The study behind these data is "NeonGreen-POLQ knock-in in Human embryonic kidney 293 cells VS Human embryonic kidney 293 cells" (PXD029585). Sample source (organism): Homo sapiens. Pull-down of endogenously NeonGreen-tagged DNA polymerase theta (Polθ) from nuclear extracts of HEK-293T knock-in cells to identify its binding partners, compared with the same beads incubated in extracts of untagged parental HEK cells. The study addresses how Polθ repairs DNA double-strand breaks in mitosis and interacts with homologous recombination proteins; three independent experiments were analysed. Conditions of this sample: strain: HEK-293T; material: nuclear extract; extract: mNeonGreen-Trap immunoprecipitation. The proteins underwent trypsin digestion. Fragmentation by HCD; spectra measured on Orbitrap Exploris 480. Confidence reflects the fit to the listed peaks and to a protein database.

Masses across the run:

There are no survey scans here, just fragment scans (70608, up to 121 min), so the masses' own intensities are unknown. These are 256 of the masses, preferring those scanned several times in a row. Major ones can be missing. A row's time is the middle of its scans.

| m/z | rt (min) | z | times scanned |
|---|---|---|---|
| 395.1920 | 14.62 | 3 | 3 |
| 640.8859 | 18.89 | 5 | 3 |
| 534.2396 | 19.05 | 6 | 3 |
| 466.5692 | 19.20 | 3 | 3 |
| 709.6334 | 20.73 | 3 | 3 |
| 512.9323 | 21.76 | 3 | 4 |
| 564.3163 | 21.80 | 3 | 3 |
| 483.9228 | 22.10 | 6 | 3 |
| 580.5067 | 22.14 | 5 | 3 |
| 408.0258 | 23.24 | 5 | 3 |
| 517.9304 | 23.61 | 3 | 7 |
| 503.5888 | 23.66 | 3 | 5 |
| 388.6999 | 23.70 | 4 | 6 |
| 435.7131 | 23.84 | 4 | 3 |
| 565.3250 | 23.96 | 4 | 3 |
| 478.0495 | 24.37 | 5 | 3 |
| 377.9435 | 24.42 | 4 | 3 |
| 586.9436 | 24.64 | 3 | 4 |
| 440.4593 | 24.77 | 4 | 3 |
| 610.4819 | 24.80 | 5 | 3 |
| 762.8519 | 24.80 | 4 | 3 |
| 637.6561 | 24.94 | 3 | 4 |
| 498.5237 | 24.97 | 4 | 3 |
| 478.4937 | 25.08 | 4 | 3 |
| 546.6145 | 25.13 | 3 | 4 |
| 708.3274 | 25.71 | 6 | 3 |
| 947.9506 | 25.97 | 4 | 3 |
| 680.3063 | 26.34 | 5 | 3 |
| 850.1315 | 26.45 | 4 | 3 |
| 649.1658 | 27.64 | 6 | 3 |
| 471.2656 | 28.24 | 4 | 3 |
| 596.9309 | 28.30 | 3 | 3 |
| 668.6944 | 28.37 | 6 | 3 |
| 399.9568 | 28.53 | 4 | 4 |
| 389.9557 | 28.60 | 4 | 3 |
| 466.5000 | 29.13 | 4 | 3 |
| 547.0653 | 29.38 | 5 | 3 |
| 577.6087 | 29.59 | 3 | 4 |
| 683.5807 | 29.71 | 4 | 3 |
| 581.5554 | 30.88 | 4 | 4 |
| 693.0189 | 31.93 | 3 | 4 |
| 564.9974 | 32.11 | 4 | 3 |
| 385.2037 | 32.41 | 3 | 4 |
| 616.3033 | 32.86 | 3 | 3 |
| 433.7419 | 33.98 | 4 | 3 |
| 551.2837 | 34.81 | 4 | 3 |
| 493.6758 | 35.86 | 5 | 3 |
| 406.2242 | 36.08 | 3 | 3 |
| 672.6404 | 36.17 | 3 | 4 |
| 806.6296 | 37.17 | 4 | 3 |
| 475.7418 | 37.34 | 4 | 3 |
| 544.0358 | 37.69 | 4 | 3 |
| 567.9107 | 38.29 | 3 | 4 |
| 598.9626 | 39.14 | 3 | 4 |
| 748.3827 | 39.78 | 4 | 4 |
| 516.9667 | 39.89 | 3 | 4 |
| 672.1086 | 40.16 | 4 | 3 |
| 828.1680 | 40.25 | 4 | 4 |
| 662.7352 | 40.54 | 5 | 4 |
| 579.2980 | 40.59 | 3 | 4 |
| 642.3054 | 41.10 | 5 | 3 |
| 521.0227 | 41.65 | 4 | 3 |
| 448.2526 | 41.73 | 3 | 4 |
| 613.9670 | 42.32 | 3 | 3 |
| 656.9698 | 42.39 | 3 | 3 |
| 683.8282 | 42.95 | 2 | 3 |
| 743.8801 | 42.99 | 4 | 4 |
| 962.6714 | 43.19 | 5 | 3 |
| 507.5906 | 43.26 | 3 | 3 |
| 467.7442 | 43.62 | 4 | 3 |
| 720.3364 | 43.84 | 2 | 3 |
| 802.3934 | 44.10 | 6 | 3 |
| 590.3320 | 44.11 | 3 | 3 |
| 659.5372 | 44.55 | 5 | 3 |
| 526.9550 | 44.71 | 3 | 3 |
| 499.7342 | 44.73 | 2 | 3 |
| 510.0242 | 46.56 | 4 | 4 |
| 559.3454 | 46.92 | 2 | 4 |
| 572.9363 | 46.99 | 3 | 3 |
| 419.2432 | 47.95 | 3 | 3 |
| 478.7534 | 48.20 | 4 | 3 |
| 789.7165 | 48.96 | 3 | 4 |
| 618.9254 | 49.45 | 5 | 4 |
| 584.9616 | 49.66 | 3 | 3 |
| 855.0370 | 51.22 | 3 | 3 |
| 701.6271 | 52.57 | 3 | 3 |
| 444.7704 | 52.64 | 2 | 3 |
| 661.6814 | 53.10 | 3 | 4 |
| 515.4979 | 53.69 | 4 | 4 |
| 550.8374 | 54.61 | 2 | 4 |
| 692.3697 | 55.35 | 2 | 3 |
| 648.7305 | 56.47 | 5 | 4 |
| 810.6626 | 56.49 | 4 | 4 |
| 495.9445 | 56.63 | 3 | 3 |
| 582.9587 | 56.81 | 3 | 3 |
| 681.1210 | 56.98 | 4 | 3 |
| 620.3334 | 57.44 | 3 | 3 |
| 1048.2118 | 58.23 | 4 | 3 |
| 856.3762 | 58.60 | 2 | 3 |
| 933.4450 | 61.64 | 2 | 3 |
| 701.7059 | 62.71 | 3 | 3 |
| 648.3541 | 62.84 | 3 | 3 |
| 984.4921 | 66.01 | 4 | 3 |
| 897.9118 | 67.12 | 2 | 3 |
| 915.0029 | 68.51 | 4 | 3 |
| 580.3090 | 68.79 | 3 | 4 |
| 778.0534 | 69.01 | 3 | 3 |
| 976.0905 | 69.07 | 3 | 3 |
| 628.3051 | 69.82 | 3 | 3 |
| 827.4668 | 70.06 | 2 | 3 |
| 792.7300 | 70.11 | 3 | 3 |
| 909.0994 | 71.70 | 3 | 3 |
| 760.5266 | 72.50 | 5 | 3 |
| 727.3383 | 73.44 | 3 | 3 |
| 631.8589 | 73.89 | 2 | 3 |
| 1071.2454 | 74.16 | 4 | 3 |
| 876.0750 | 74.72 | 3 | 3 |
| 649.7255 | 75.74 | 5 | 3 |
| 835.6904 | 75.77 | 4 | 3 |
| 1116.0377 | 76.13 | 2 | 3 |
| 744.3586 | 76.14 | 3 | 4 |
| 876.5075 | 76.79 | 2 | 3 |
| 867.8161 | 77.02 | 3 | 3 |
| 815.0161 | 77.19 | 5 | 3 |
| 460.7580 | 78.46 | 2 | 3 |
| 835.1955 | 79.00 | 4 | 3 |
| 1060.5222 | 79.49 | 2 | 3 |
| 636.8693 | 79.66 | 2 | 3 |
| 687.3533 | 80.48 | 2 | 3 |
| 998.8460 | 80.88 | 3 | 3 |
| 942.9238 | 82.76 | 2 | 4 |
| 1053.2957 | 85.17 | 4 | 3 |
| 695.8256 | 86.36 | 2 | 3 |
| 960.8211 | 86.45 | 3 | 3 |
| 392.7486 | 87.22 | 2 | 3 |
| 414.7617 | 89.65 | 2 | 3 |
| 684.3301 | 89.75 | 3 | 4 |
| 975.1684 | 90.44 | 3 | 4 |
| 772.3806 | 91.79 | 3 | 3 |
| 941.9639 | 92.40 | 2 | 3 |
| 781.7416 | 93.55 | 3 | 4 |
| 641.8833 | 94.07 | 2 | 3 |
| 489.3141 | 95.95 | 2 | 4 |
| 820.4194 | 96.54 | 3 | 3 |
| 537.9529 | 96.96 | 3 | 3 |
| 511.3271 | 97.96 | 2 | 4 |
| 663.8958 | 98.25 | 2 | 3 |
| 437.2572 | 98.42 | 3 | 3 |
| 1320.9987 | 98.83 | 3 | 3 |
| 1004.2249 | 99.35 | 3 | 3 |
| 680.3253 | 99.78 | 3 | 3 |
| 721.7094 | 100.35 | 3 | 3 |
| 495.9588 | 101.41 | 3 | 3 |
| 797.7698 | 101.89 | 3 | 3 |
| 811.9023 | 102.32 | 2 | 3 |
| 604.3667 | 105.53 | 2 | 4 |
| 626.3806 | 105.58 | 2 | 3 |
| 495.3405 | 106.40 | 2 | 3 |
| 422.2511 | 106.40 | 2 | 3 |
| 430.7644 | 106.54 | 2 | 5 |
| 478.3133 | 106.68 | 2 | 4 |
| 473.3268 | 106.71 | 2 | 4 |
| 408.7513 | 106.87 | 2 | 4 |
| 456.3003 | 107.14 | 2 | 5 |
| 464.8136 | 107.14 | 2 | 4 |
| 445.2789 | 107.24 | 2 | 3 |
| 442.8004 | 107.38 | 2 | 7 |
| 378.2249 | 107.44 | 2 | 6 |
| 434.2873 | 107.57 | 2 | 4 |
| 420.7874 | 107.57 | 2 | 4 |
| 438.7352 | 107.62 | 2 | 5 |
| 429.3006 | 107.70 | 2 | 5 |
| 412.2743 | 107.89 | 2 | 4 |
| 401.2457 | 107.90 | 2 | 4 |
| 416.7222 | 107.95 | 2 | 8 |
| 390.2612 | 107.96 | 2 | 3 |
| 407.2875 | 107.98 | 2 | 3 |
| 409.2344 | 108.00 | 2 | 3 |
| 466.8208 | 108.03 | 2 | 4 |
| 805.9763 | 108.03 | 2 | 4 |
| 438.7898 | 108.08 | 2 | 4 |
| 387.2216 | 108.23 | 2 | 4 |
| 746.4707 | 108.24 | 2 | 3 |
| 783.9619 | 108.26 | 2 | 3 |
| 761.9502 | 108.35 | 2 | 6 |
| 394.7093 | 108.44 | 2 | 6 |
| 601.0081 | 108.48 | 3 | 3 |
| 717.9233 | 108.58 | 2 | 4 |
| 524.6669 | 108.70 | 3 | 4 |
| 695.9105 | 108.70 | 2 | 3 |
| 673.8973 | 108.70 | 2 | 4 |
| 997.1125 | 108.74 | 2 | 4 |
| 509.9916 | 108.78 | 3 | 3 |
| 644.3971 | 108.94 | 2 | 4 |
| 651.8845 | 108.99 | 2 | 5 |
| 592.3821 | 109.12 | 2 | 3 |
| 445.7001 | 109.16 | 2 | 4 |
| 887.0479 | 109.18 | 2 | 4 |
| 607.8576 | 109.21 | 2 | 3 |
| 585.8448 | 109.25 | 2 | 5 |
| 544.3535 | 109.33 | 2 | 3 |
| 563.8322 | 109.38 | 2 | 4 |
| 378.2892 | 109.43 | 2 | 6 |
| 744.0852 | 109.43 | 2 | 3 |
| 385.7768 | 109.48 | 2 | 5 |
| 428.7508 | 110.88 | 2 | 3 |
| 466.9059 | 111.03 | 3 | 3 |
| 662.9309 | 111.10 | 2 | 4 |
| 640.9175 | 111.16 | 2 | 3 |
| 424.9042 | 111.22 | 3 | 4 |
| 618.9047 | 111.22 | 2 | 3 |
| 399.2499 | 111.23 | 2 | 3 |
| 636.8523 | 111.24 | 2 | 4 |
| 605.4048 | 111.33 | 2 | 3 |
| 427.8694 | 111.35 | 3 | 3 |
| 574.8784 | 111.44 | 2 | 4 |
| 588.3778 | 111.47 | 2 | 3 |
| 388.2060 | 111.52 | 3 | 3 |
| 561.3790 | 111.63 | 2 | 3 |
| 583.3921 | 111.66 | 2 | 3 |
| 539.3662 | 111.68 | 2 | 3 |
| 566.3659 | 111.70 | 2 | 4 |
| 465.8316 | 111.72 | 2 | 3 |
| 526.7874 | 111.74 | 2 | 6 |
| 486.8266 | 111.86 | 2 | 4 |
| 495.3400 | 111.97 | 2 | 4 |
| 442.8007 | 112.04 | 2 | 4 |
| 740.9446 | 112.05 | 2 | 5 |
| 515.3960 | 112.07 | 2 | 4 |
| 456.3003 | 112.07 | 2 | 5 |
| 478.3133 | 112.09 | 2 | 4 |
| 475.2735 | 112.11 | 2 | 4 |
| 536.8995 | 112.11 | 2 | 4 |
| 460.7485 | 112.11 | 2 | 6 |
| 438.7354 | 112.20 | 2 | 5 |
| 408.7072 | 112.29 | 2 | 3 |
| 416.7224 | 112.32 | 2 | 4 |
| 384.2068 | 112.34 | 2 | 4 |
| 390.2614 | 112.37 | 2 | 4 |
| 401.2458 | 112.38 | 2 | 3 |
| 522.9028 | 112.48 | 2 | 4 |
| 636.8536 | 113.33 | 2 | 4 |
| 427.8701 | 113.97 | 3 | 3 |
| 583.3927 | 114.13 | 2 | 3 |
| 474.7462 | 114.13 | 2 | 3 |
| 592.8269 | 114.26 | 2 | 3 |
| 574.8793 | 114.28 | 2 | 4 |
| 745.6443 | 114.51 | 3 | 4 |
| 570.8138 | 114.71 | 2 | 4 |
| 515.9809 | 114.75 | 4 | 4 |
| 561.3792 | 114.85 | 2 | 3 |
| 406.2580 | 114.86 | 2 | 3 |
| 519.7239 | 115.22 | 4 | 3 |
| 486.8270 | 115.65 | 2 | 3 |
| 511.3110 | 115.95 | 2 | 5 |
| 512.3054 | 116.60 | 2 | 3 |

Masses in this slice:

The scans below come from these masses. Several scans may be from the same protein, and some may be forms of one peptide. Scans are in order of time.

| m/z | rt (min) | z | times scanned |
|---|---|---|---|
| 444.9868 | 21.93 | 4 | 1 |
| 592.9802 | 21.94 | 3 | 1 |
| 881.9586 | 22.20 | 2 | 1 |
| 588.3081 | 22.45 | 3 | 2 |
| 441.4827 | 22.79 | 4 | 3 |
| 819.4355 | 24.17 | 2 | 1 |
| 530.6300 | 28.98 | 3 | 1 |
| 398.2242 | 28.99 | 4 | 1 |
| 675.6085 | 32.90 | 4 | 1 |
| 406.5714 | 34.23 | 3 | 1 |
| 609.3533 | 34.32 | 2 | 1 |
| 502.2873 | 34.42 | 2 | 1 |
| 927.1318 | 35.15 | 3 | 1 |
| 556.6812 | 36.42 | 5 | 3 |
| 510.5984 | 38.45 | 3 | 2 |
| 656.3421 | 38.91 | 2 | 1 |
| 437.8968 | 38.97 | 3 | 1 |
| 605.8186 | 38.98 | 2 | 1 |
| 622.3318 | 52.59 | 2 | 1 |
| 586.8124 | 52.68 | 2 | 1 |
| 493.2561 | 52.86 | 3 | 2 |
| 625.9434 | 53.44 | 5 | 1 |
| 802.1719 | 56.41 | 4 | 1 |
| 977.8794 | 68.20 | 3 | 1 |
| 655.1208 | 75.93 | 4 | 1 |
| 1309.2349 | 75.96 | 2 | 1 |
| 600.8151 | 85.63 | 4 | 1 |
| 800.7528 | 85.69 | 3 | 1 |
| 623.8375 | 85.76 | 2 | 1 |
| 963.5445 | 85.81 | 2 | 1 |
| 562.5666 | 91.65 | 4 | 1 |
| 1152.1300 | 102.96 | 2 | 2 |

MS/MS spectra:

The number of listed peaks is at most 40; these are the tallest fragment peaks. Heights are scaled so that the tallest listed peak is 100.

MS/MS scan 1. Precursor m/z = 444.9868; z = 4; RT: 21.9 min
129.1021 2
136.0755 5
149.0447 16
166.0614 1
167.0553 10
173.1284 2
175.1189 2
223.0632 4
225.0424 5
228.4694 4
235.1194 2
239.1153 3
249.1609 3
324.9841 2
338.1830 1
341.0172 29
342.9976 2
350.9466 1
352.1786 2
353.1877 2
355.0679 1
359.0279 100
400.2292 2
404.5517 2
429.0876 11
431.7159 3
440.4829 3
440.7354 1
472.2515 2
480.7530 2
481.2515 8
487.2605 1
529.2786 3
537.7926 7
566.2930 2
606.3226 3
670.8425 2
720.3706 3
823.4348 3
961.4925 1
Peak assignments: none made
Peptide call: no confident match

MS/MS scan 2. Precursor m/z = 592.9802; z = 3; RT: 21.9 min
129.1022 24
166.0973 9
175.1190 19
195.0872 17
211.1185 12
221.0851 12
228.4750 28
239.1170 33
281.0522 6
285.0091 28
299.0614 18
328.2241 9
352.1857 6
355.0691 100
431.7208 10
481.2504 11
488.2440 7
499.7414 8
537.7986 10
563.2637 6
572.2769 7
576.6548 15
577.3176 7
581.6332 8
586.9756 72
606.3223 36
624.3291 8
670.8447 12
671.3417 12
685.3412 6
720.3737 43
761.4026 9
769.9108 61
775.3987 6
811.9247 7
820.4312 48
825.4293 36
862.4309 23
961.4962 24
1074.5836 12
Peak assignments: none made
Peptide call: unassigned

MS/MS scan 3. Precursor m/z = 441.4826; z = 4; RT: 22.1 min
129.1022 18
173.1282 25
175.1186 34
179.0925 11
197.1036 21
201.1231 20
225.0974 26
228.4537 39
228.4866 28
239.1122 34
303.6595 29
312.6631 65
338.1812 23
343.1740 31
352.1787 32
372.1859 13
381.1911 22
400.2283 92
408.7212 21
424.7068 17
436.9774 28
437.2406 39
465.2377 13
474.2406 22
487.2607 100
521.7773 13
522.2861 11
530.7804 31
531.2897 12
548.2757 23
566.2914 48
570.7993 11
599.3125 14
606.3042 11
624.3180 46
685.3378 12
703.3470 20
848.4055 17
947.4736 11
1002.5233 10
Peak assignments: y1 at 175.12, y3 at 400.23, y4 at 487.26, y5 at 624.32, y5++ at 312.66, y6++ at 381.19, y7 at 848.41, y7++ at 424.71, y8 at 947.47, y8++ at 474.24, y9++ at 530.78, y10++ at 599.31, b2 at 239.11, b3 at 338.18, b5 at 566.29, b6 at 703.35, b6++ at 352.18, b7++ at 408.72, b9 at 1002.52, y5-H2O at 606.30, y5-H2O++ at 303.66, y6-H2O++ at 372.19, y8-H2O++ at 465.24, y9-H2O++ at 521.78, b5-H2O at 548.28, b6-H2O at 685.34, b6-H2O++ at 343.17, parent-H2O++++ at 436.98, int. TV-CO at 173.13, int. SH-CO at 197.10, int. TV at 201.12, int. SH at 225.10
Peptide call: HTVVEHLVSHHSPQR
Conf.: high, 99%

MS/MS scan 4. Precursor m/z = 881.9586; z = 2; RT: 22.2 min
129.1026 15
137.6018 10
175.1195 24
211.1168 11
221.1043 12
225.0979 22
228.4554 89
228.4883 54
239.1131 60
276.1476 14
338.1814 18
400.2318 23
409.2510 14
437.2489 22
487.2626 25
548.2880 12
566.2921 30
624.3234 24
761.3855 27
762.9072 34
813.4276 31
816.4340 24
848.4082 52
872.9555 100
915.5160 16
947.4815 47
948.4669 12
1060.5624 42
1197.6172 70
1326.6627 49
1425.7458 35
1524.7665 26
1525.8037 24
The same neutral mass as scan 3, in a different charge state and at about the same time. Recurring here: scan 3's b3, b5, y1, y3, y4, y5, y7 and y8.
Peak assignments: y1 at 175.12, y3 at 400.23, y4 at 487.26, y5 at 624.32, y6 at 761.39, y7 at 848.41, y8 at 947.48, y9 at 1060.56, y10 at 1197.62, y11 at 1326.66, y12 at 1425.75, y13++ at 762.91, y14++ at 813.43, b2 at 239.11, b3 at 338.18, b4 at 437.25, b5 at 566.29, b7 at 816.43, b8 at 915.52, b2-H2O at 221.10, b5-H2O at 548.29, a2 at 211.12, parent-H2O++ at 872.96, int. SH at 225.10
Peptide call: HTVVEHLVSHHSPQR
Conf.: high, 99%

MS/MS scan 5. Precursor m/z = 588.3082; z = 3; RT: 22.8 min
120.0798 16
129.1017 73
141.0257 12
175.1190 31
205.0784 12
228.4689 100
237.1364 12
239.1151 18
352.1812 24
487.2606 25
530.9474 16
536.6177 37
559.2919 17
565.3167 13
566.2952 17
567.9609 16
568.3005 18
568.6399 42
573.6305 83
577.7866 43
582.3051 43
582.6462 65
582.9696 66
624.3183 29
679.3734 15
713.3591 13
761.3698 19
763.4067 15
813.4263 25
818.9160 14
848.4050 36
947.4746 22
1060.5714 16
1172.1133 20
The same neutral mass as scan 4, at another charge. Shared peaks include scan 4's y1, y4, y5, y6, y7, y8, y9 and y14++.
Peak assignments: y1 at 175.12, y4 at 487.26, y5 at 624.32, y6 at 761.37, y7 at 848.41, y8 at 947.47, y9 at 1060.57, y12++ at 713.36, y14++ at 813.43, b2 at 239.12, b5 at 566.30, b6++ at 352.18, parent-H2O+++ at 582.31
Peptide call: HTVVEHLVSHHSPQR
Conf.: high, 99%

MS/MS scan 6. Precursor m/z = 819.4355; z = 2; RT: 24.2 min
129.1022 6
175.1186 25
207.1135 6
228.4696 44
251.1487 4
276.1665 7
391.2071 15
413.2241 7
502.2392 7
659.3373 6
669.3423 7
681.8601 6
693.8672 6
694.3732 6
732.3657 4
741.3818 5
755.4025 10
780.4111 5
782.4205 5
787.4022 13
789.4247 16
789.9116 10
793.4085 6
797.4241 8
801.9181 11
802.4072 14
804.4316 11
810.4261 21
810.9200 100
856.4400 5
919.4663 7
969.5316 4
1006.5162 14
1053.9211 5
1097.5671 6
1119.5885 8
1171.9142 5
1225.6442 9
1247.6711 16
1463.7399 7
Peak assignments: y1 at 175.12, y2 at 276.17, y3 at 413.22, y5 at 669.34, y6 at 782.42, y8 at 1006.52, y9 at 1119.59, y10 at 1247.67, b3 at 391.21, b7 at 856.44, b8 at 969.53, b9 at 1097.57, b10 at 1225.64, b11++ at 681.86, b12 at 1463.74, b12++ at 732.37, y11-NH3++ at 693.87, b4-NH3 at 502.24, a2 at 207.11, parent-H2O++ at 810.43, parent-NH3++ at 810.92, int. HL at 251.15, y11-NH3++ isotope at 694.37
Peptide call: SFRQLSHLQQHTR
Conf.: high, 99%

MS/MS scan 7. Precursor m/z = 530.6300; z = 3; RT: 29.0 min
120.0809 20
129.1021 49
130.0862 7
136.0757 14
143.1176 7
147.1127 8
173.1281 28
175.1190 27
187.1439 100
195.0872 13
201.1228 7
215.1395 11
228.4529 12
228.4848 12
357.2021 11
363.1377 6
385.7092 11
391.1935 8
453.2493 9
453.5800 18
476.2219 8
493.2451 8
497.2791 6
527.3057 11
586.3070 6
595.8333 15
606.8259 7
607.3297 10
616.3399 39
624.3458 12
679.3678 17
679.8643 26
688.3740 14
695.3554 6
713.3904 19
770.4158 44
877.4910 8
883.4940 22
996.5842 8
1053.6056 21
Peak assignments: y1 at 175.12, y3 at 391.19, y5 at 616.34, y6 at 713.39, y6++ at 357.20, y7 at 770.42, y7++ at 385.71, y8 at 883.49, y9 at 996.58, y10 at 1053.61, y10++ at 527.31, y11++ at 595.83, y12++ at 624.35, y13++ at 688.37, b2 at 215.14, b9 at 877.49, y13-H2O++ at 679.37, y13-NH3++ at 679.86, a2 at 187.14, int. GH at 195.09
Peptide call: TIQGHGLLGPPKSER
Conf.: high, 99%

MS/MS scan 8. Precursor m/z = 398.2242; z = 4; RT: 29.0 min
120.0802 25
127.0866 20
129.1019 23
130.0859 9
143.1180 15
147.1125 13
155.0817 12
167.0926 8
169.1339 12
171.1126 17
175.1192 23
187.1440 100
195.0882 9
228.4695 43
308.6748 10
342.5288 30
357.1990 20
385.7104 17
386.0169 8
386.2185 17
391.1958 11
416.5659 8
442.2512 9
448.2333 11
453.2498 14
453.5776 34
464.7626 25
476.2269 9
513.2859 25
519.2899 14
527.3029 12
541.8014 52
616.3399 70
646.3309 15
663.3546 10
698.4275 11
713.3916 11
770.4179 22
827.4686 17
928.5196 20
Same neutral mass as scan 7, at another charge and at about the same time. Recurring here: scan 7's y1, y3, y5, y6, y6++, y7, y7++ and y10++.
Peak assignments: y1 at 175.12, y3 at 391.20, y4 at 519.29, y5 at 616.34, y5++ at 308.67, y6 at 713.39, y6++ at 357.20, y7 at 770.42, y7++ at 385.71, y8++ at 442.25, y10++ at 527.30, y12+++ at 416.57, a2 at 187.14
Peptide call: TIQGHGLLGPPKSER
Conf.: high, 99%

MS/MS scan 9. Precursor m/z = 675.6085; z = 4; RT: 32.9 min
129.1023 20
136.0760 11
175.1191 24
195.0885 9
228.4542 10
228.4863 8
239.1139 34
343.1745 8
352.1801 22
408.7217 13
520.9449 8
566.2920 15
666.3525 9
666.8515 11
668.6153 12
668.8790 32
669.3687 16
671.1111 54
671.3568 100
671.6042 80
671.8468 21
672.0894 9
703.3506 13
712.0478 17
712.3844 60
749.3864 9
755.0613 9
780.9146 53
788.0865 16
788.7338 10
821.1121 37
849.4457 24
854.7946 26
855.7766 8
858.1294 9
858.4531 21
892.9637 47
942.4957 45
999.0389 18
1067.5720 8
Against scan 5, this peptide measures about 936.50 Da heavier. The peaks in common include that scan's b2, b5, b6++ and y1.
Peak assignments: y1 at 175.12, y12++ at 668.88, y13++ at 712.38, y14++ at 780.91, y14+++ at 520.94, y15++ at 849.45, y16++ at 892.96, y17++ at 942.50, y18++ at 999.04, y18+++ at 666.35, y19++ at 1067.57, y19+++ at 712.05, y20+++ at 755.06, y21+++ at 788.09, y22+++ at 821.11, y23+++ at 854.79, b2 at 239.11, b5 at 566.29, b6 at 703.35, b6++ at 352.18, b7++ at 408.72, b6-H2O++ at 343.17, parent-H2O++++ at 671.11, parent-NH3++++ at 671.36, parent-NH3++++ isotope at 671.60
Peptide call: HTVVEHLVSHHSPQRTESPGIPVR
Conf.: high, 99%

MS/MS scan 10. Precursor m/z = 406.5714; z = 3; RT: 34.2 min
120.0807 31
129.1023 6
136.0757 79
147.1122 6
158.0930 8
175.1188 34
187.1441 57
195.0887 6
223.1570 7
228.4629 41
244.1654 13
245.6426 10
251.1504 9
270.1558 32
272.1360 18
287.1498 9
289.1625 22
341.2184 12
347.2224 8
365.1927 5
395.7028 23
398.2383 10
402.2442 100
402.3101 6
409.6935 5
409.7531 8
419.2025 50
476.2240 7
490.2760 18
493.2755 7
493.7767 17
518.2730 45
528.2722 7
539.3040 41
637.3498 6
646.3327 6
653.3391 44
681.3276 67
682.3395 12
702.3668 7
Relative to scan 8, this peptide measures about 372.18 Da lighter. Shifted by that mass: that scan's y4 to 147.11 (y1 here), y5 to 244.17 (y2 here), y6 to 341.22 (y3 here), y7 to 398.24 (y4 here).
Peak assignments: y1 at 147.11, y2 at 244.17, y3 at 341.22, y4 at 398.24, y8++ at 409.75, y1-H2O at 129.10, y10-NH3++ at 493.78, a2 at 187.14
Peptide call: TIQGHGLLGPPK
Conf.: fairly high, 90%

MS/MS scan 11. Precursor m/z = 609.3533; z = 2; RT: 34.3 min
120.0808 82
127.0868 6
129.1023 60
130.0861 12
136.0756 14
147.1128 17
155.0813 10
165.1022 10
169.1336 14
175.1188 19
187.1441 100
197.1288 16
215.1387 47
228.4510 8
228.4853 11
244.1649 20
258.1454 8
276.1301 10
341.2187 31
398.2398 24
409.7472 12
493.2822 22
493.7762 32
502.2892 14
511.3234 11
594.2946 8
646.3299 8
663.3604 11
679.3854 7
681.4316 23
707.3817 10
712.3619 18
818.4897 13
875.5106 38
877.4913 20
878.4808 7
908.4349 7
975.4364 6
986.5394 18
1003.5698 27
Same neutral mass as scan 10, at another charge and at about the same time. The peaks in common include scan 10's y1, y2, y3, y4 and y8++.
Peak assignments: y1 at 147.11, y2 at 244.16, y3 at 341.22, y4 at 398.24, y5 at 511.32, y7 at 681.43, y8 at 818.49, y8++ at 409.75, y9 at 875.51, y10 at 1003.57, y10++ at 502.29, b2 at 215.14, b6 at 594.29, b7 at 707.38, b9 at 877.49, y1-H2O at 129.10, y1-NH3 at 130.09, y10-NH3 at 986.54, y10-NH3++ at 493.78, b2-H2O at 197.13, a2 at 187.14, a7 at 679.39, int. GP-CO at 127.09, int. GP at 155.08
Peptide call: TIQGHGLLGPPK
Conf.: high, 99%

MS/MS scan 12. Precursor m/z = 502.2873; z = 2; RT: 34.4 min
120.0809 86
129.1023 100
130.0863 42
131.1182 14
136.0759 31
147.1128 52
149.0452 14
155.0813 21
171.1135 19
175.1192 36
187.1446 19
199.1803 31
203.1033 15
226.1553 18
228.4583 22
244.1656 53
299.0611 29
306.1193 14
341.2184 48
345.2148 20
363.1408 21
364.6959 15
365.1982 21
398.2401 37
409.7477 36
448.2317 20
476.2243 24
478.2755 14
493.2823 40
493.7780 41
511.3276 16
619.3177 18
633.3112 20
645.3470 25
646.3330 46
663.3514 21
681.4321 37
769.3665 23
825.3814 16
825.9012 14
Against scan 11, this peptide measures about 214.13 Da lighter. Recurring here: scan 11's y1, y2, y3, y4, y5, y7 and y8++. Shifted by that mass: that scan's b9 to 663.35 (b7 here).
Peak assignments: y1 at 147.11, y2 at 244.17, y3 at 341.22, y4 at 398.24, y5 at 511.33, y7 at 681.43, y8++ at 409.75, b7 at 663.35, y1-H2O at 129.10, y1-NH3 at 130.09, y2-H2O at 226.16, b3-NH3 at 306.12, b4-NH3 at 363.14, b5-NH3 at 476.22, b7-H2O at 645.35, b7-NH3 at 646.33, parent-H2O++ at 493.28, parent-NH3++ at 493.78, int. GP at 155.08, int. GL at 171.11
Peptide call: QGHGLLGPPK
Conf.: high, 99%

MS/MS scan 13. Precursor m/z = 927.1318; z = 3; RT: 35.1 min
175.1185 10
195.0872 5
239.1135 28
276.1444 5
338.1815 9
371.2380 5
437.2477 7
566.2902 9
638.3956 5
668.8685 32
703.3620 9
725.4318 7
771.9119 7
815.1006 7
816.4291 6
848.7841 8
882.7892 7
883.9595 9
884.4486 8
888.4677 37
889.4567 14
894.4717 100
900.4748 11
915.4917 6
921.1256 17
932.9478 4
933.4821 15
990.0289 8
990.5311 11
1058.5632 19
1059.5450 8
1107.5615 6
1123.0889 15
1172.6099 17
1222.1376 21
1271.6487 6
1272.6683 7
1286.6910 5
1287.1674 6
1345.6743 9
Relative to scan 9, the neutral mass is about 79.97 Da heavier. Shared peaks include that scan's b2, b5, b6, y1 and y12++. Moved by the same mass, divided by the ion's charge: scan 9's y16++ to 932.95, y19++ to 1107.56.
Peak assignments: y1 at 175.12, y3 at 371.24, y6 at 638.40, y7 at 725.43, y12++ at 668.87, y16++ at 932.95, y19++ at 1107.56, b2 at 239.11, b3 at 338.18, b4 at 437.25, b5 at 566.29, b6 at 703.36, b7 at 816.43, b8 at 915.49, y14-H3PO4++ at 771.91, y16-H3PO4++ at 883.96, y17-H3PO4++ at 933.48, y18-H3PO4++ at 990.03, y19-H3PO4++ at 1058.56, y20-H3PO4++ at 1123.09, y21-H3PO4++ at 1172.61, y22-H3PO4++ at 1222.14, y23-H3PO4++ at 1272.67, b12-H3PO4 at 1345.67, parent-H3PO4+++ at 894.47, parent-H2O+++ at 921.13, y18-H3PO4++ isotope at 990.53
Peptide call: HTVVEHLVSHHS[Phospho]PQRTESPGIPVR
Conf.: fairly high, 90%

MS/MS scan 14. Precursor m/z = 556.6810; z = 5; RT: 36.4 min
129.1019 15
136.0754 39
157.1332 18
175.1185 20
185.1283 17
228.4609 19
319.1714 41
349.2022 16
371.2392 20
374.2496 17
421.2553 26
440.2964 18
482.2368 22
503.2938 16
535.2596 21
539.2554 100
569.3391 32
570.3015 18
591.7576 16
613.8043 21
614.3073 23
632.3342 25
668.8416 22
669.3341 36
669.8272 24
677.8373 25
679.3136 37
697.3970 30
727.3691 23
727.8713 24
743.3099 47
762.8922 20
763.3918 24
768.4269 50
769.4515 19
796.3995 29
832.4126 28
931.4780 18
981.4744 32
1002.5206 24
Peak assignments: none made
Peptide call: unassigned

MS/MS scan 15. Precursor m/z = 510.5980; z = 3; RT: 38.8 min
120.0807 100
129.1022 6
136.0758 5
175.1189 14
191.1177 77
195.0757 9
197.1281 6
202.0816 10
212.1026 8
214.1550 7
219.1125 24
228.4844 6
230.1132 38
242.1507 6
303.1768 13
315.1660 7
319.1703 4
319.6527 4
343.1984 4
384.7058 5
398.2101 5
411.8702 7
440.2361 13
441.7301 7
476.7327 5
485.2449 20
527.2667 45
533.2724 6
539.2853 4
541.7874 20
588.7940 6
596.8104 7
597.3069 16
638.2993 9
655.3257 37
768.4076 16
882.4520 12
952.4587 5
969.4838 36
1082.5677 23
Peak assignments: y1 at 175.12, y2 at 303.18, y3 at 440.24, y4 at 527.27, y5 at 655.33, y6 at 768.41, y6++ at 384.71, y7 at 882.45, y7++ at 441.73, y8 at 969.48, y8++ at 485.24, y9 at 1082.57, y9++ at 541.79, b2 at 219.11, y5-NH3 at 638.30, y5-NH3++ at 319.65, y8-NH3 at 952.46, y8-NH3++ at 476.73, y9-NH3++ at 533.27, y10-H2O++ at 596.81, y10-NH3++ at 597.31, a2 at 191.12, int. SN at 202.08, int. TQ-H2O at 212.10, int. QL-CO at 214.16, int. TQ at 230.11, int. QL at 242.15, int. LSN at 315.17, int. TQL at 343.20, F immonium at 120.08
Peptide call: AFTQLSNLQSHQR
Conf.: high, 99%

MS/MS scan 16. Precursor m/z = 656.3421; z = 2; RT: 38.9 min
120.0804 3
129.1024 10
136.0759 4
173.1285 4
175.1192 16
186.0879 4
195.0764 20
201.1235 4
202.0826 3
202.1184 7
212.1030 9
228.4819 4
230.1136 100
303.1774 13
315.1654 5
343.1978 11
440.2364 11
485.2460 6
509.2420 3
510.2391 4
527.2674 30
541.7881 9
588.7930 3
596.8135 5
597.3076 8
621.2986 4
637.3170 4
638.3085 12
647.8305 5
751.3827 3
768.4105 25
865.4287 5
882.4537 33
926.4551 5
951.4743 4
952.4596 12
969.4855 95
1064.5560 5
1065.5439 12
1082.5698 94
Relative to scan 15, this peptide measures about 218.10 Da lighter. Shared peaks include scan 15's y3, y4, y6, y7, y8, y8++, y9 and y9++.
Peak assignments: y1 at 175.12, y2 at 303.18, y3 at 440.24, y4 at 527.27, y6 at 768.41, y7 at 882.45, y8 at 969.49, y8++ at 485.25, y9 at 1082.57, y9++ at 541.79, b2 at 230.11, b3 at 343.20, y4-NH3 at 510.24, y5-H2O at 637.32, y6-NH3 at 751.38, y7-NH3 at 865.43, y8-H2O at 951.47, y8-NH3 at 952.46, y9-H2O at 1064.56, y9-NH3 at 1065.54, y10-H2O++ at 596.81, y10-NH3++ at 597.31, b2-H2O at 212.10, a2 at 202.12, parent-NH3++ at 647.83, int. LS-CO at 173.13, int. LS at 201.12, int. SN at 202.08, int. LSN at 315.17
Peptide call: TQLSNLQSHQR
Conf.: high, 99%

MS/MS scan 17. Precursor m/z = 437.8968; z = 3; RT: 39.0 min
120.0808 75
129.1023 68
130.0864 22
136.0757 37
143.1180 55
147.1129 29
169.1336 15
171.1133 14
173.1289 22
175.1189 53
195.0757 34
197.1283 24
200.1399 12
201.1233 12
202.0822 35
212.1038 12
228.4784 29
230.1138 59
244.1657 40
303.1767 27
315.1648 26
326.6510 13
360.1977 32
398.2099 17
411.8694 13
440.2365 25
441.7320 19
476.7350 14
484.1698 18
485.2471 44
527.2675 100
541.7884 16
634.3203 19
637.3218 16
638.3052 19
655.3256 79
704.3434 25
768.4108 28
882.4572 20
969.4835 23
The same neutral mass as scan 16, in a different charge state and at about the same time. Shared peaks include scan 16's y2, y3, y4, y6, y7, y8, y8++ and y9++.
Peak assignments: y1 at 175.12, y2 at 303.18, y3 at 440.24, y4 at 527.27, y5 at 655.33, y6 at 768.41, y7 at 882.46, y7++ at 441.73, y8 at 969.48, y8++ at 485.25, y9++ at 541.79, b2 at 230.11, y5-H2O at 637.32, y5-NH3 at 638.31, y8-NH3++ at 476.74, b2-H2O at 212.10, int. LS-CO at 173.13, int. LS at 201.12, int. SN at 202.08, int. LSN at 315.16
Peptide call: TQLSNLQSHQR
Conf.: high, 99%

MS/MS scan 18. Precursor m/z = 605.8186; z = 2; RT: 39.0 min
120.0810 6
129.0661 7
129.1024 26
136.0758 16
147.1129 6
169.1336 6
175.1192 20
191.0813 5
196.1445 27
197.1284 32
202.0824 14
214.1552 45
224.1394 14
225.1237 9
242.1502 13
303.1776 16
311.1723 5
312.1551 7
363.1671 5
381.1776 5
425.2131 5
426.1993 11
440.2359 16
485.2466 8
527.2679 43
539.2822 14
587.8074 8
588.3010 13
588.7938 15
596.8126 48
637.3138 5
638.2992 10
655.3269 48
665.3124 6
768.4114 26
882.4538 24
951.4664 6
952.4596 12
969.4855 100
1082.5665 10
Relative to scan 17, this peptide measures about 101.05 Da lighter. Recurring here: scan 17's y2, y3, y4, y5, y6, y7, y8 and y8++.
Peak assignments: y1 at 175.12, y2 at 303.18, y3 at 440.24, y4 at 527.27, y5 at 655.33, y6 at 768.41, y7 at 882.45, y8 at 969.49, y8++ at 485.25, y9 at 1082.57, b2 at 242.15, y5-H2O at 637.31, y5-NH3 at 638.30, y8-H2O at 951.47, y8-NH3 at 952.46, b2-H2O at 224.14, b2-NH3 at 225.12, b3-H2O at 311.17, b3-NH3 at 312.16, b4-H2O at 425.21, b4-NH3 at 426.20, b5-NH3 at 539.28, a2 at 214.16, parent-H2O++ at 596.81, int. SN at 202.08
Peptide call: QLSNLQSHQR
Conf.: high, 99%

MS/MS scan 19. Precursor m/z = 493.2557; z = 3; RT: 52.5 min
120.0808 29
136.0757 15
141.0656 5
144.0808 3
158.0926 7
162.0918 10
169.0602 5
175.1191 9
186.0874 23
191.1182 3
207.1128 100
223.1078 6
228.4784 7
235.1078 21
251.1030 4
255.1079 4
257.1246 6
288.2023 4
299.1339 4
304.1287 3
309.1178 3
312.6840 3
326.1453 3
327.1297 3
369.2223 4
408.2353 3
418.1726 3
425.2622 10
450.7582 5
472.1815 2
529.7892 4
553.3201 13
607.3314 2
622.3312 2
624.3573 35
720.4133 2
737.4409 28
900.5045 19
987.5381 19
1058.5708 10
Peak assignments: y1 at 175.12, y2 at 288.20, y3 at 425.26, y4 at 553.32, y5 at 624.36, y5++ at 312.68, y6 at 737.44, y6++ at 369.22, y7 at 900.50, y7++ at 450.76, y8 at 987.54, y9 at 1058.57, y9++ at 529.79, y11++ at 622.33, b2 at 235.11, y1-NH3 at 158.09, y3-NH3 at 408.24, y5-NH3 at 607.33, y6-NH3 at 720.41, a2 at 207.11, int. AN at 186.09, int. SY-CO at 223.11, int. SY at 251.10, int. ANA at 257.12, F immonium at 120.08, Y immonium at 136.08
Peptide call: SFANASYLAQHLR
Conf.: high, 99%

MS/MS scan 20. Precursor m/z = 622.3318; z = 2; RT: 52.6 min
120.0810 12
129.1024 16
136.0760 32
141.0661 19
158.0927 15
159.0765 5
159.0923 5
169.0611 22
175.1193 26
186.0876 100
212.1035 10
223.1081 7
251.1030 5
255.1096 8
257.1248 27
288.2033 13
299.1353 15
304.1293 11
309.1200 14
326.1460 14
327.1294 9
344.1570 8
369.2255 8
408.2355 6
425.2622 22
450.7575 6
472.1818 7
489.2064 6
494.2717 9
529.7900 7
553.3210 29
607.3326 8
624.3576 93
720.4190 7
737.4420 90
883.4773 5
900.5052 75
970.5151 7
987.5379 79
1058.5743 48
Compared with scan 19, this peptide measures about 234.10 Da lighter. The peaks in common include scan 19's y5, y6, y6++, y7, y7++, y8, y9 and y9++.
Peak assignments: y1 at 175.12, y2 at 288.20, y3 at 425.26, y4 at 553.32, y5 at 624.36, y6 at 737.44, y6++ at 369.23, y7 at 900.51, y7++ at 450.76, y8 at 987.54, y8++ at 494.27, y9 at 1058.57, y9++ at 529.79, b2 at 186.09, b3 at 257.12, b4 at 344.16, y3-NH3 at 408.24, y5-NH3 at 607.33, y6-NH3 at 720.42, y7-NH3 at 883.48, y8-NH3 at 970.52, b2-NH3 at 169.06, b4-H2O at 326.15, b4-NH3 at 327.13, b5-H2O at 489.21, a2 at 158.09, int. AS-H2O at 141.07, int. AS at 159.08, int. SY-CO at 223.11, int. SY at 251.10, Y immonium at 136.08
Peptide call: ANASYLAQHLR
Conf.: high, 99%

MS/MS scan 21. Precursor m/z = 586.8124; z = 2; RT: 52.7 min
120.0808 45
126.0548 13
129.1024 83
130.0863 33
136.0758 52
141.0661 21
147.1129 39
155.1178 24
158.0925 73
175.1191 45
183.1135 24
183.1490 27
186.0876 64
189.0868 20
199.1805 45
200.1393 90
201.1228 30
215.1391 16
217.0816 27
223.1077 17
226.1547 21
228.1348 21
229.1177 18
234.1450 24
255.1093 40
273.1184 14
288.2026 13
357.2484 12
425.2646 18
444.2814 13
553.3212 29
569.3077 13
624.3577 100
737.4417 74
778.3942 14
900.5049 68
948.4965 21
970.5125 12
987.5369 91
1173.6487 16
Against scan 20, this peptide measures about 71.04 Da lighter. The peaks in common include that scan's y1, y2, y3, y4, y5, y6, y7 and y8. Moved by the same mass: scan 20's b3 to 186.09 (b2 here), b4 to 273.12 (b3 here).
Peak assignments: y1 at 175.12, y2 at 288.20, y3 at 425.26, y4 at 553.32, y5 at 624.36, y6 at 737.44, y7 at 900.50, y8 at 987.54, b2 at 186.09, b3 at 273.12, y8-NH3 at 970.51, b3-H2O at 255.11, a2 at 158.09, Y immonium at 136.08
Peptide call: NASYLAQHLR
Conf.: high, 99%

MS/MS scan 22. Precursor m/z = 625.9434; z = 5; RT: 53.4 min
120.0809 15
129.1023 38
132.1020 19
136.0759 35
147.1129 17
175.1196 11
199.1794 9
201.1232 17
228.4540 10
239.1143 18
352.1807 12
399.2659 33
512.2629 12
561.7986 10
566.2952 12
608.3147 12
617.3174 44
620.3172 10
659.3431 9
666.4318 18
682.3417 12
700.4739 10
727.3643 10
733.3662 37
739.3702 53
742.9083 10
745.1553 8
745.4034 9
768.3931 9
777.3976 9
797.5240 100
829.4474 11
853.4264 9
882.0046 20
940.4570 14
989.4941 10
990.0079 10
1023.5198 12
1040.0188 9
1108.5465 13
Compared with scan 9, the neutral mass is about 426.28 Da heavier. Recurring here: scan 9's b2, b5 and b6++. Moved by the same mass, divided by the ion's charge: scan 9's y12++ to 882.00 (y16++ here).
Peak assignments: y1 at 132.10, y6 at 700.47, y7 at 797.52, y7++ at 399.27, y16++ at 882.00, b2 at 239.11, b5 at 566.30, b6++ at 352.18, b12++ at 682.34, b20++ at 1108.55, b20+++ at 739.37, int. TV at 201.12, int. PVRISL at 666.43
Peptide call: HTVVEHLVSHHSPQRTESPGIPVRISLI
Conf.: fairly high, 90%

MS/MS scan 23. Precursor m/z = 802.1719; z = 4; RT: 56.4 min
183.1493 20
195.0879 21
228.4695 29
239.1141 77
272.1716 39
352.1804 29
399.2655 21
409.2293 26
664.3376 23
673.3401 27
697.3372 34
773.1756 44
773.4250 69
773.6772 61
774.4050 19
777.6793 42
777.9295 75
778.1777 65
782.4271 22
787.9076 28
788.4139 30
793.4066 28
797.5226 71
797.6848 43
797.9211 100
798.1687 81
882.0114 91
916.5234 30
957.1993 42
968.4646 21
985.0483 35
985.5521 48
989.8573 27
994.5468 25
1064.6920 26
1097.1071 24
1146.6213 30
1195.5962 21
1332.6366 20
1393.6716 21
Compared with scan 22, the neutral mass is about 79.98 Da heavier. Shared peaks include that scan's b2, b6++, y7, y7++ and y16++.
Peak assignments: y7 at 797.52, y7++ at 399.27, y10 at 1064.69, y16++ at 882.01, y26+++ at 989.86, b2 at 239.11, b6++ at 352.18, y17-H3PO4++ at 916.52, y18-H3PO4++ at 985.05, y20-H3PO4++ at 1097.11, b12-H3PO4++ at 673.34, parent-H3PO4++++ at 777.68, parent-NH3++++ at 797.92, parent-H3PO4++++ isotope at 777.93, parent-H3PO4++++ 2nd isotope at 778.18, parent-NH3++++ isotope at 798.17, y18-H3PO4++ isotope at 985.55
Peptide call: HTVVEHLVSHHS[Phospho]PQRTESPGIPVRISLI
Conf.: fairly high, 85%

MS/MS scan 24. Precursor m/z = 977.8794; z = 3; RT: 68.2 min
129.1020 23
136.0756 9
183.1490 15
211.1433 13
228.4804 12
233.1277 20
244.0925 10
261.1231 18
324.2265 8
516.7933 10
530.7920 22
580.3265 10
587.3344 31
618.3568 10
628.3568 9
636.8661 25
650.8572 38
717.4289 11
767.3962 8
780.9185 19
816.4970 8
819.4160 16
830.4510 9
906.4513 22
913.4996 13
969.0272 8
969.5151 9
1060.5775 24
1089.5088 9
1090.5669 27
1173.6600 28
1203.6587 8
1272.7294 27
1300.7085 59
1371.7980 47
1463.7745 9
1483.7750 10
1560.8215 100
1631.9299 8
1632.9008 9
Peak assignments: y8 at 819.42, y9 at 906.45, y11 at 1090.57, y12 at 1203.66, y13 at 1300.71, y13++ at 650.86, y14 at 1463.77, y15 at 1560.82, y15++ at 780.92, y16++ at 830.45, b8 at 767.40, b11 at 1060.58, b11++ at 530.79, b12 at 1173.66, b12++ at 587.33, b13 at 1272.73, b13++ at 636.87, b14 at 1371.80, y1-H2O at 129.10, b13-NH3++ at 628.36, int. PI-CO at 183.15, int. PI at 211.14, int. PY-CO at 233.13, int. EN at 244.09, int. PY at 261.12, int. PIL at 324.23, Y immonium at 136.08
Peptide call: IKAENPGGPPVLVVPYPILASGETAKEGK
Conf.: fairly high, 90%

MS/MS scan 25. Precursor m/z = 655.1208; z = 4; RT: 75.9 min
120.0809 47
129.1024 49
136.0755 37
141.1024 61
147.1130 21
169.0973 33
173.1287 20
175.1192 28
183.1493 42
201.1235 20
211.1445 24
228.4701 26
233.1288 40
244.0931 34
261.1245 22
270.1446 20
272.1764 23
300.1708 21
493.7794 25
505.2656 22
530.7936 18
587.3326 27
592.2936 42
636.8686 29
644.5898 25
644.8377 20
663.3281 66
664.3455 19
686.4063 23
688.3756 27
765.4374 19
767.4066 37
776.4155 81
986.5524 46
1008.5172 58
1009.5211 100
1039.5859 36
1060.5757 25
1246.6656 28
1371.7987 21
Against scan 24, this peptide measures about 314.16 Da lighter. Shared peaks include that scan's b8, b11, b11++, b12++, b13++ and b14. Moved by the same mass, divided by the ion's charge: that scan's y8 to 505.27 (y5 here), y9 to 592.29 (y6 here), y11 to 776.42 (y8 here), y13 to 986.55 (y10 here), y13++ to 493.78 (y10++ here).
Peak assignments: y1 at 147.11, y5 at 505.27, y6 at 592.29, y7 at 663.33, y8 at 776.42, y10 at 986.55, y10++ at 493.78, y12 at 1246.67, b8 at 767.41, b11 at 1060.58, b11++ at 530.79, b12++ at 587.33, b13++ at 636.87, b14 at 1371.80, b14++ at 686.41, y1-H2O at 129.10, y2-NH3 at 201.12, b5-NH3++ at 270.14, int. PI-CO at 183.15, int. PI at 211.14, int. PY-CO at 233.13, int. EN at 244.09, int. PY at 261.12, Y immonium at 136.08
Peptide call: IKAENPGGPPVLVVPYPILASGETAK
Conf.: fairly high, 90%

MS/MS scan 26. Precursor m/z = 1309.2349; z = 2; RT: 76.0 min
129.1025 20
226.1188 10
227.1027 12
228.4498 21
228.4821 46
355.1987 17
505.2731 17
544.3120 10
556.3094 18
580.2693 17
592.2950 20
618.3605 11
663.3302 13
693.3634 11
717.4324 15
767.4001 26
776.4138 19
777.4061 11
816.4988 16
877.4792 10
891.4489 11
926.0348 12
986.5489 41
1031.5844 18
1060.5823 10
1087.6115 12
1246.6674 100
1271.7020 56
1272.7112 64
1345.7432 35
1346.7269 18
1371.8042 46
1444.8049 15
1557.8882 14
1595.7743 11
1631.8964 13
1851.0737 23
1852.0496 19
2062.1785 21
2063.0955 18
Same neutral mass as scan 25, in a different charge state and at about the same time. Recurring here: scan 25's b8, b11, b14, y6, y7, y8, y10 and y12.
Peak assignments: y6 at 592.30, y7 at 663.33, y8 at 776.41, y10 at 986.55, y12 at 1246.67, y13 at 1345.74, y14 at 1444.80, y15 at 1557.89, y18 at 1851.07, y18++ at 926.03, y21 at 2062.18, y21++ at 1031.58, b5 at 556.31, b8 at 767.40, b11 at 1060.58, b13 at 1272.71, b14 at 1371.80, b16 at 1631.90, y1-H2O at 129.10, b7-NH3 at 693.36, int. PGGPPV at 505.27
Peptide call: IKAENPGGPPVLVVPYPILASGETAK
Conf.: fairly high, 90%

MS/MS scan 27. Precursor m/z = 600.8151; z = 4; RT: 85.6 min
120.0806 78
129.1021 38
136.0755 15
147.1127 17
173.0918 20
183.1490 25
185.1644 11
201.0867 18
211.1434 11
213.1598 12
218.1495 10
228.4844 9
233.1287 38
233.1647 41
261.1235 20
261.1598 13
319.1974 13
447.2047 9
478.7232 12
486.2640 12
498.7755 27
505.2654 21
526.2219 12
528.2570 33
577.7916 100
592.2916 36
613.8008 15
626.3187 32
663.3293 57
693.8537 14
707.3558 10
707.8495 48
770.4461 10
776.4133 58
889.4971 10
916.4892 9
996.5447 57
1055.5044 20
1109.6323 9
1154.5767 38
Peak assignments: none made
Peptide call: unknown

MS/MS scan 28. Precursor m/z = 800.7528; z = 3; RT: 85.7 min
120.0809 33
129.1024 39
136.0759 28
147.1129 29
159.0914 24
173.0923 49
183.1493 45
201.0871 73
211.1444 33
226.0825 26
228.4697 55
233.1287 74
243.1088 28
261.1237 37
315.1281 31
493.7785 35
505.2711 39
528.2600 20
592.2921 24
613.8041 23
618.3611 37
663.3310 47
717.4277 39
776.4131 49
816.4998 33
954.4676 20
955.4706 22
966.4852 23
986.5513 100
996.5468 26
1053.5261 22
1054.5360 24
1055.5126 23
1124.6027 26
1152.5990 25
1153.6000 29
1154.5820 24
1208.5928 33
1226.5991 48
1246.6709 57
Peak assignments: none made
Peptide call: unassigned

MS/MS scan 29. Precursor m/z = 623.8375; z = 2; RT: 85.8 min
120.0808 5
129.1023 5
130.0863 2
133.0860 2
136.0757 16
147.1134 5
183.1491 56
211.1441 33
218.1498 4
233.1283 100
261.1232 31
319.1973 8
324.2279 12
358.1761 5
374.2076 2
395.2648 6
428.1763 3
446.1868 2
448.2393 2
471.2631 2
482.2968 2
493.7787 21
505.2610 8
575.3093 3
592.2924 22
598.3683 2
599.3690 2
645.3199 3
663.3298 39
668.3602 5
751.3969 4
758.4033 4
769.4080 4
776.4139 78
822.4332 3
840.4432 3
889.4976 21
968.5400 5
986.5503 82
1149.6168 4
Against scan 25, the neutral mass is about 1370.79 Da lighter. The peaks in common include scan 25's y1, y5, y6, y7, y8, y10 and y10++.
Peak assignments: y1 at 147.11, y2 at 218.15, y3 at 319.20, y4 at 448.24, y5 at 505.26, y6 at 592.29, y7 at 663.33, y8 at 776.41, y9 at 889.50, y10 at 986.55, y10++ at 493.78, y11 at 1149.62, y11++ at 575.31, b2 at 261.12, b3 at 358.18, b4 at 471.26, y1-H2O at 129.10, y1-NH3 at 130.09, y7-H2O at 645.32, y8-H2O at 758.40, y10-H2O at 968.54, a2 at 233.13, int. PI-CO at 183.15, int. PI at 211.14, int. PIL at 324.23, int. YPI at 374.21, int. PILA at 395.26, int. PILAS at 482.30, Y immonium at 136.08
Peptide call: PYPILASGETAK
Conf.: high, 99%

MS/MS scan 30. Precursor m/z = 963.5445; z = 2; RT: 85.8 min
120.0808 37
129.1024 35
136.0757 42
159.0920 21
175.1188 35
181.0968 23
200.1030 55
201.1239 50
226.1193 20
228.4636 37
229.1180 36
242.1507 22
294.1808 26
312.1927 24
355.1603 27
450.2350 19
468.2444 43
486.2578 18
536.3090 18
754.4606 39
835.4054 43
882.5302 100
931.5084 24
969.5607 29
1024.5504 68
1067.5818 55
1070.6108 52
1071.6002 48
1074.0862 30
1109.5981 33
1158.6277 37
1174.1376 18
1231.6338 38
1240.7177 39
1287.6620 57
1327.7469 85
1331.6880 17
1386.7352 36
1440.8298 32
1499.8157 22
Peak assignments: y8 at 882.53, y9 at 969.56, y10 at 1070.61, y12 at 1240.72, y13 at 1327.75, y14 at 1440.83, b5 at 486.26, y1-H2O at 129.10, b4-H2O at 355.16, b5-H2O at 468.24, int. PTL-H2O at 294.18, int. PTL at 312.19, int. PPLLD at 536.31
Peptide call: SSPTLISGITSPPLLDSIK
Conf.: fairly high, 90%

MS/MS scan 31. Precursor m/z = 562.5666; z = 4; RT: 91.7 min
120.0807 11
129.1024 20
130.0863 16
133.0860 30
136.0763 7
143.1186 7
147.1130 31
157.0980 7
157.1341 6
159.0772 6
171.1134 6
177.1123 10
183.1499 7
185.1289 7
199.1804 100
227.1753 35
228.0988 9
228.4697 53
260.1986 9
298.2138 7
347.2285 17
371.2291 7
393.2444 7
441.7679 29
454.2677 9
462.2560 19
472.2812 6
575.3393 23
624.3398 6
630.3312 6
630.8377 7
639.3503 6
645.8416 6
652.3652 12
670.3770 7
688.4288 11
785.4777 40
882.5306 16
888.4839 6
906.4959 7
Peak assignments: none made
Peptide call: unassigned

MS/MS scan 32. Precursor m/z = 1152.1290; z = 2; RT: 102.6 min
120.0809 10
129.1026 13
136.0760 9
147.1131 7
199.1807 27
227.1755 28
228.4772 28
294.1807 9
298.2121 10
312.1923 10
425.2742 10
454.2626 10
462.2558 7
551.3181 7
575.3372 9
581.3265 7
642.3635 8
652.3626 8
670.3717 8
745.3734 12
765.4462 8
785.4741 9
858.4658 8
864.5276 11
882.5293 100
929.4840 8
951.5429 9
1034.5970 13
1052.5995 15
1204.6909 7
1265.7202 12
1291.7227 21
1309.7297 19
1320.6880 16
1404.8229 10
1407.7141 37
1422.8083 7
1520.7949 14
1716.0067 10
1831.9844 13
Peak assignments: y1 at 147.11, y4 at 462.26, y5 at 575.34, y7 at 785.47, y8 at 882.53, y12 at 1320.69, y13 at 1407.71, y14 at 1520.79, y17 at 1831.98, b2 at 227.18, b3 at 298.21, b7 at 670.37, y1-H2O at 129.10, y8-H2O at 864.53, y9-H3PO4 at 951.54, y10-H3PO4 at 1052.60, y13-H3PO4 at 1309.73, y14-H3PO4 at 1422.81, b5-H2O at 454.26, b6-H2O at 551.32, b7-H2O at 652.36, b8-H2O at 765.45, a2 at 199.18, int. PTL-H2O at 294.18, int. PTL at 312.19, int. PTLI at 425.27
Peptide call: LIASSPTLISGITS[Phospho]PPLLDSIK
Conf.: high, 98%

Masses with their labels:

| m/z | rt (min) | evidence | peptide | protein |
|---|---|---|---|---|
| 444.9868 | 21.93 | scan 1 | not assigned | - |
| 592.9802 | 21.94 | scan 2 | not assigned | - |
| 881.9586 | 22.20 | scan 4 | HTVVEHLVSHHSPQR | ZNF362 |
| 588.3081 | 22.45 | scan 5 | HTVVEHLVSHHSPQR | ZNF362 |
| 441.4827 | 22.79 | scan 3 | HTVVEHLVSHHSPQR | ZNF362 |
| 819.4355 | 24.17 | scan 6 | SFRQLSHLQQHTR | ZNF362 (or a close relative) |
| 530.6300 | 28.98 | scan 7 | TIQGHGLLGPPKSER | ZNF362 |
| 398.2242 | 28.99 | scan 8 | TIQGHGLLGPPKSER | ZNF362 |
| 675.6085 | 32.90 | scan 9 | HTVVEHLVSHHSPQRTESPGIPVR | ZNF362 |
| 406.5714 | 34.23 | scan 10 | TIQGHGLLGPPK | ZNF362 |
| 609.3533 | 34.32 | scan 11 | TIQGHGLLGPPK | ZNF362 |
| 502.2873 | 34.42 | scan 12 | QGHGLLGPPK | ZNF362 |
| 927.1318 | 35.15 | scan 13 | HTVVEHLVSHHS[Phospho]PQRTESPGIPVR | ZNF362 |
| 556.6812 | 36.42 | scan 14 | not assigned | - |
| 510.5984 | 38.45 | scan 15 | AFTQLSNLQSHQR | ZNF362 |
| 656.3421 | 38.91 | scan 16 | TQLSNLQSHQR | ZNF362 |
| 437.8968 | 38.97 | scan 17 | TQLSNLQSHQR | ZNF362 |
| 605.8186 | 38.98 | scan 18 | QLSNLQSHQR | ZNF362 |
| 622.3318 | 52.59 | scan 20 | ANASYLAQHLR | ZNF362 |
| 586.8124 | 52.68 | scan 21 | NASYLAQHLR | ZNF362 |
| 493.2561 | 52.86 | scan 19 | SFANASYLAQHLR | ZNF362 |
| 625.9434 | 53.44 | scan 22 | HTVVEHLVSHHSPQRTESPGIPVRISLI | ZNF362 |
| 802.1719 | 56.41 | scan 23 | HTVVEHLVSHHS[Phospho]PQRTESPGIPVRISLI | ZNF362 |
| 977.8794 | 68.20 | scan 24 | IKAENPGGPPVLVVPYPILASGETAKEGK | ZNF362 |
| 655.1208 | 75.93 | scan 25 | IKAENPGGPPVLVVPYPILASGETAK | ZNF362 |
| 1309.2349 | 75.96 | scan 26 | IKAENPGGPPVLVVPYPILASGETAK | ZNF362 |
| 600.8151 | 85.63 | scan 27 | not assigned | - |
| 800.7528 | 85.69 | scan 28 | not assigned | - |
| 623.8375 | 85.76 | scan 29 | PYPILASGETAK | ZNF362 |
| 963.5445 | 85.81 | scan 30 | SSPTLISGITSPPLLDSIK | ZNF362 |
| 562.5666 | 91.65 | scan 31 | not assigned | - |
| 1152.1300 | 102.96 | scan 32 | LIASSPTLISGITS[Phospho]PPLLDSIK | ZNF362 |

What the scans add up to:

- Scans 3, 4, 5, 6, 7, 8, 9, 10, 11, 12, 13, 15, 16, 17, 18, 19, 20, 21, 22, 23, 24, 25, 26, 29, 30 and 32: 18 peptides of Zinc finger protein 362 (ZNF362, Q5T0B9). These scans cover residues 156-192, 197-225, 263-275, 291-303, 321-333 and 393-420 of its 420 residues. 1 of the peptides could also come from a close relative.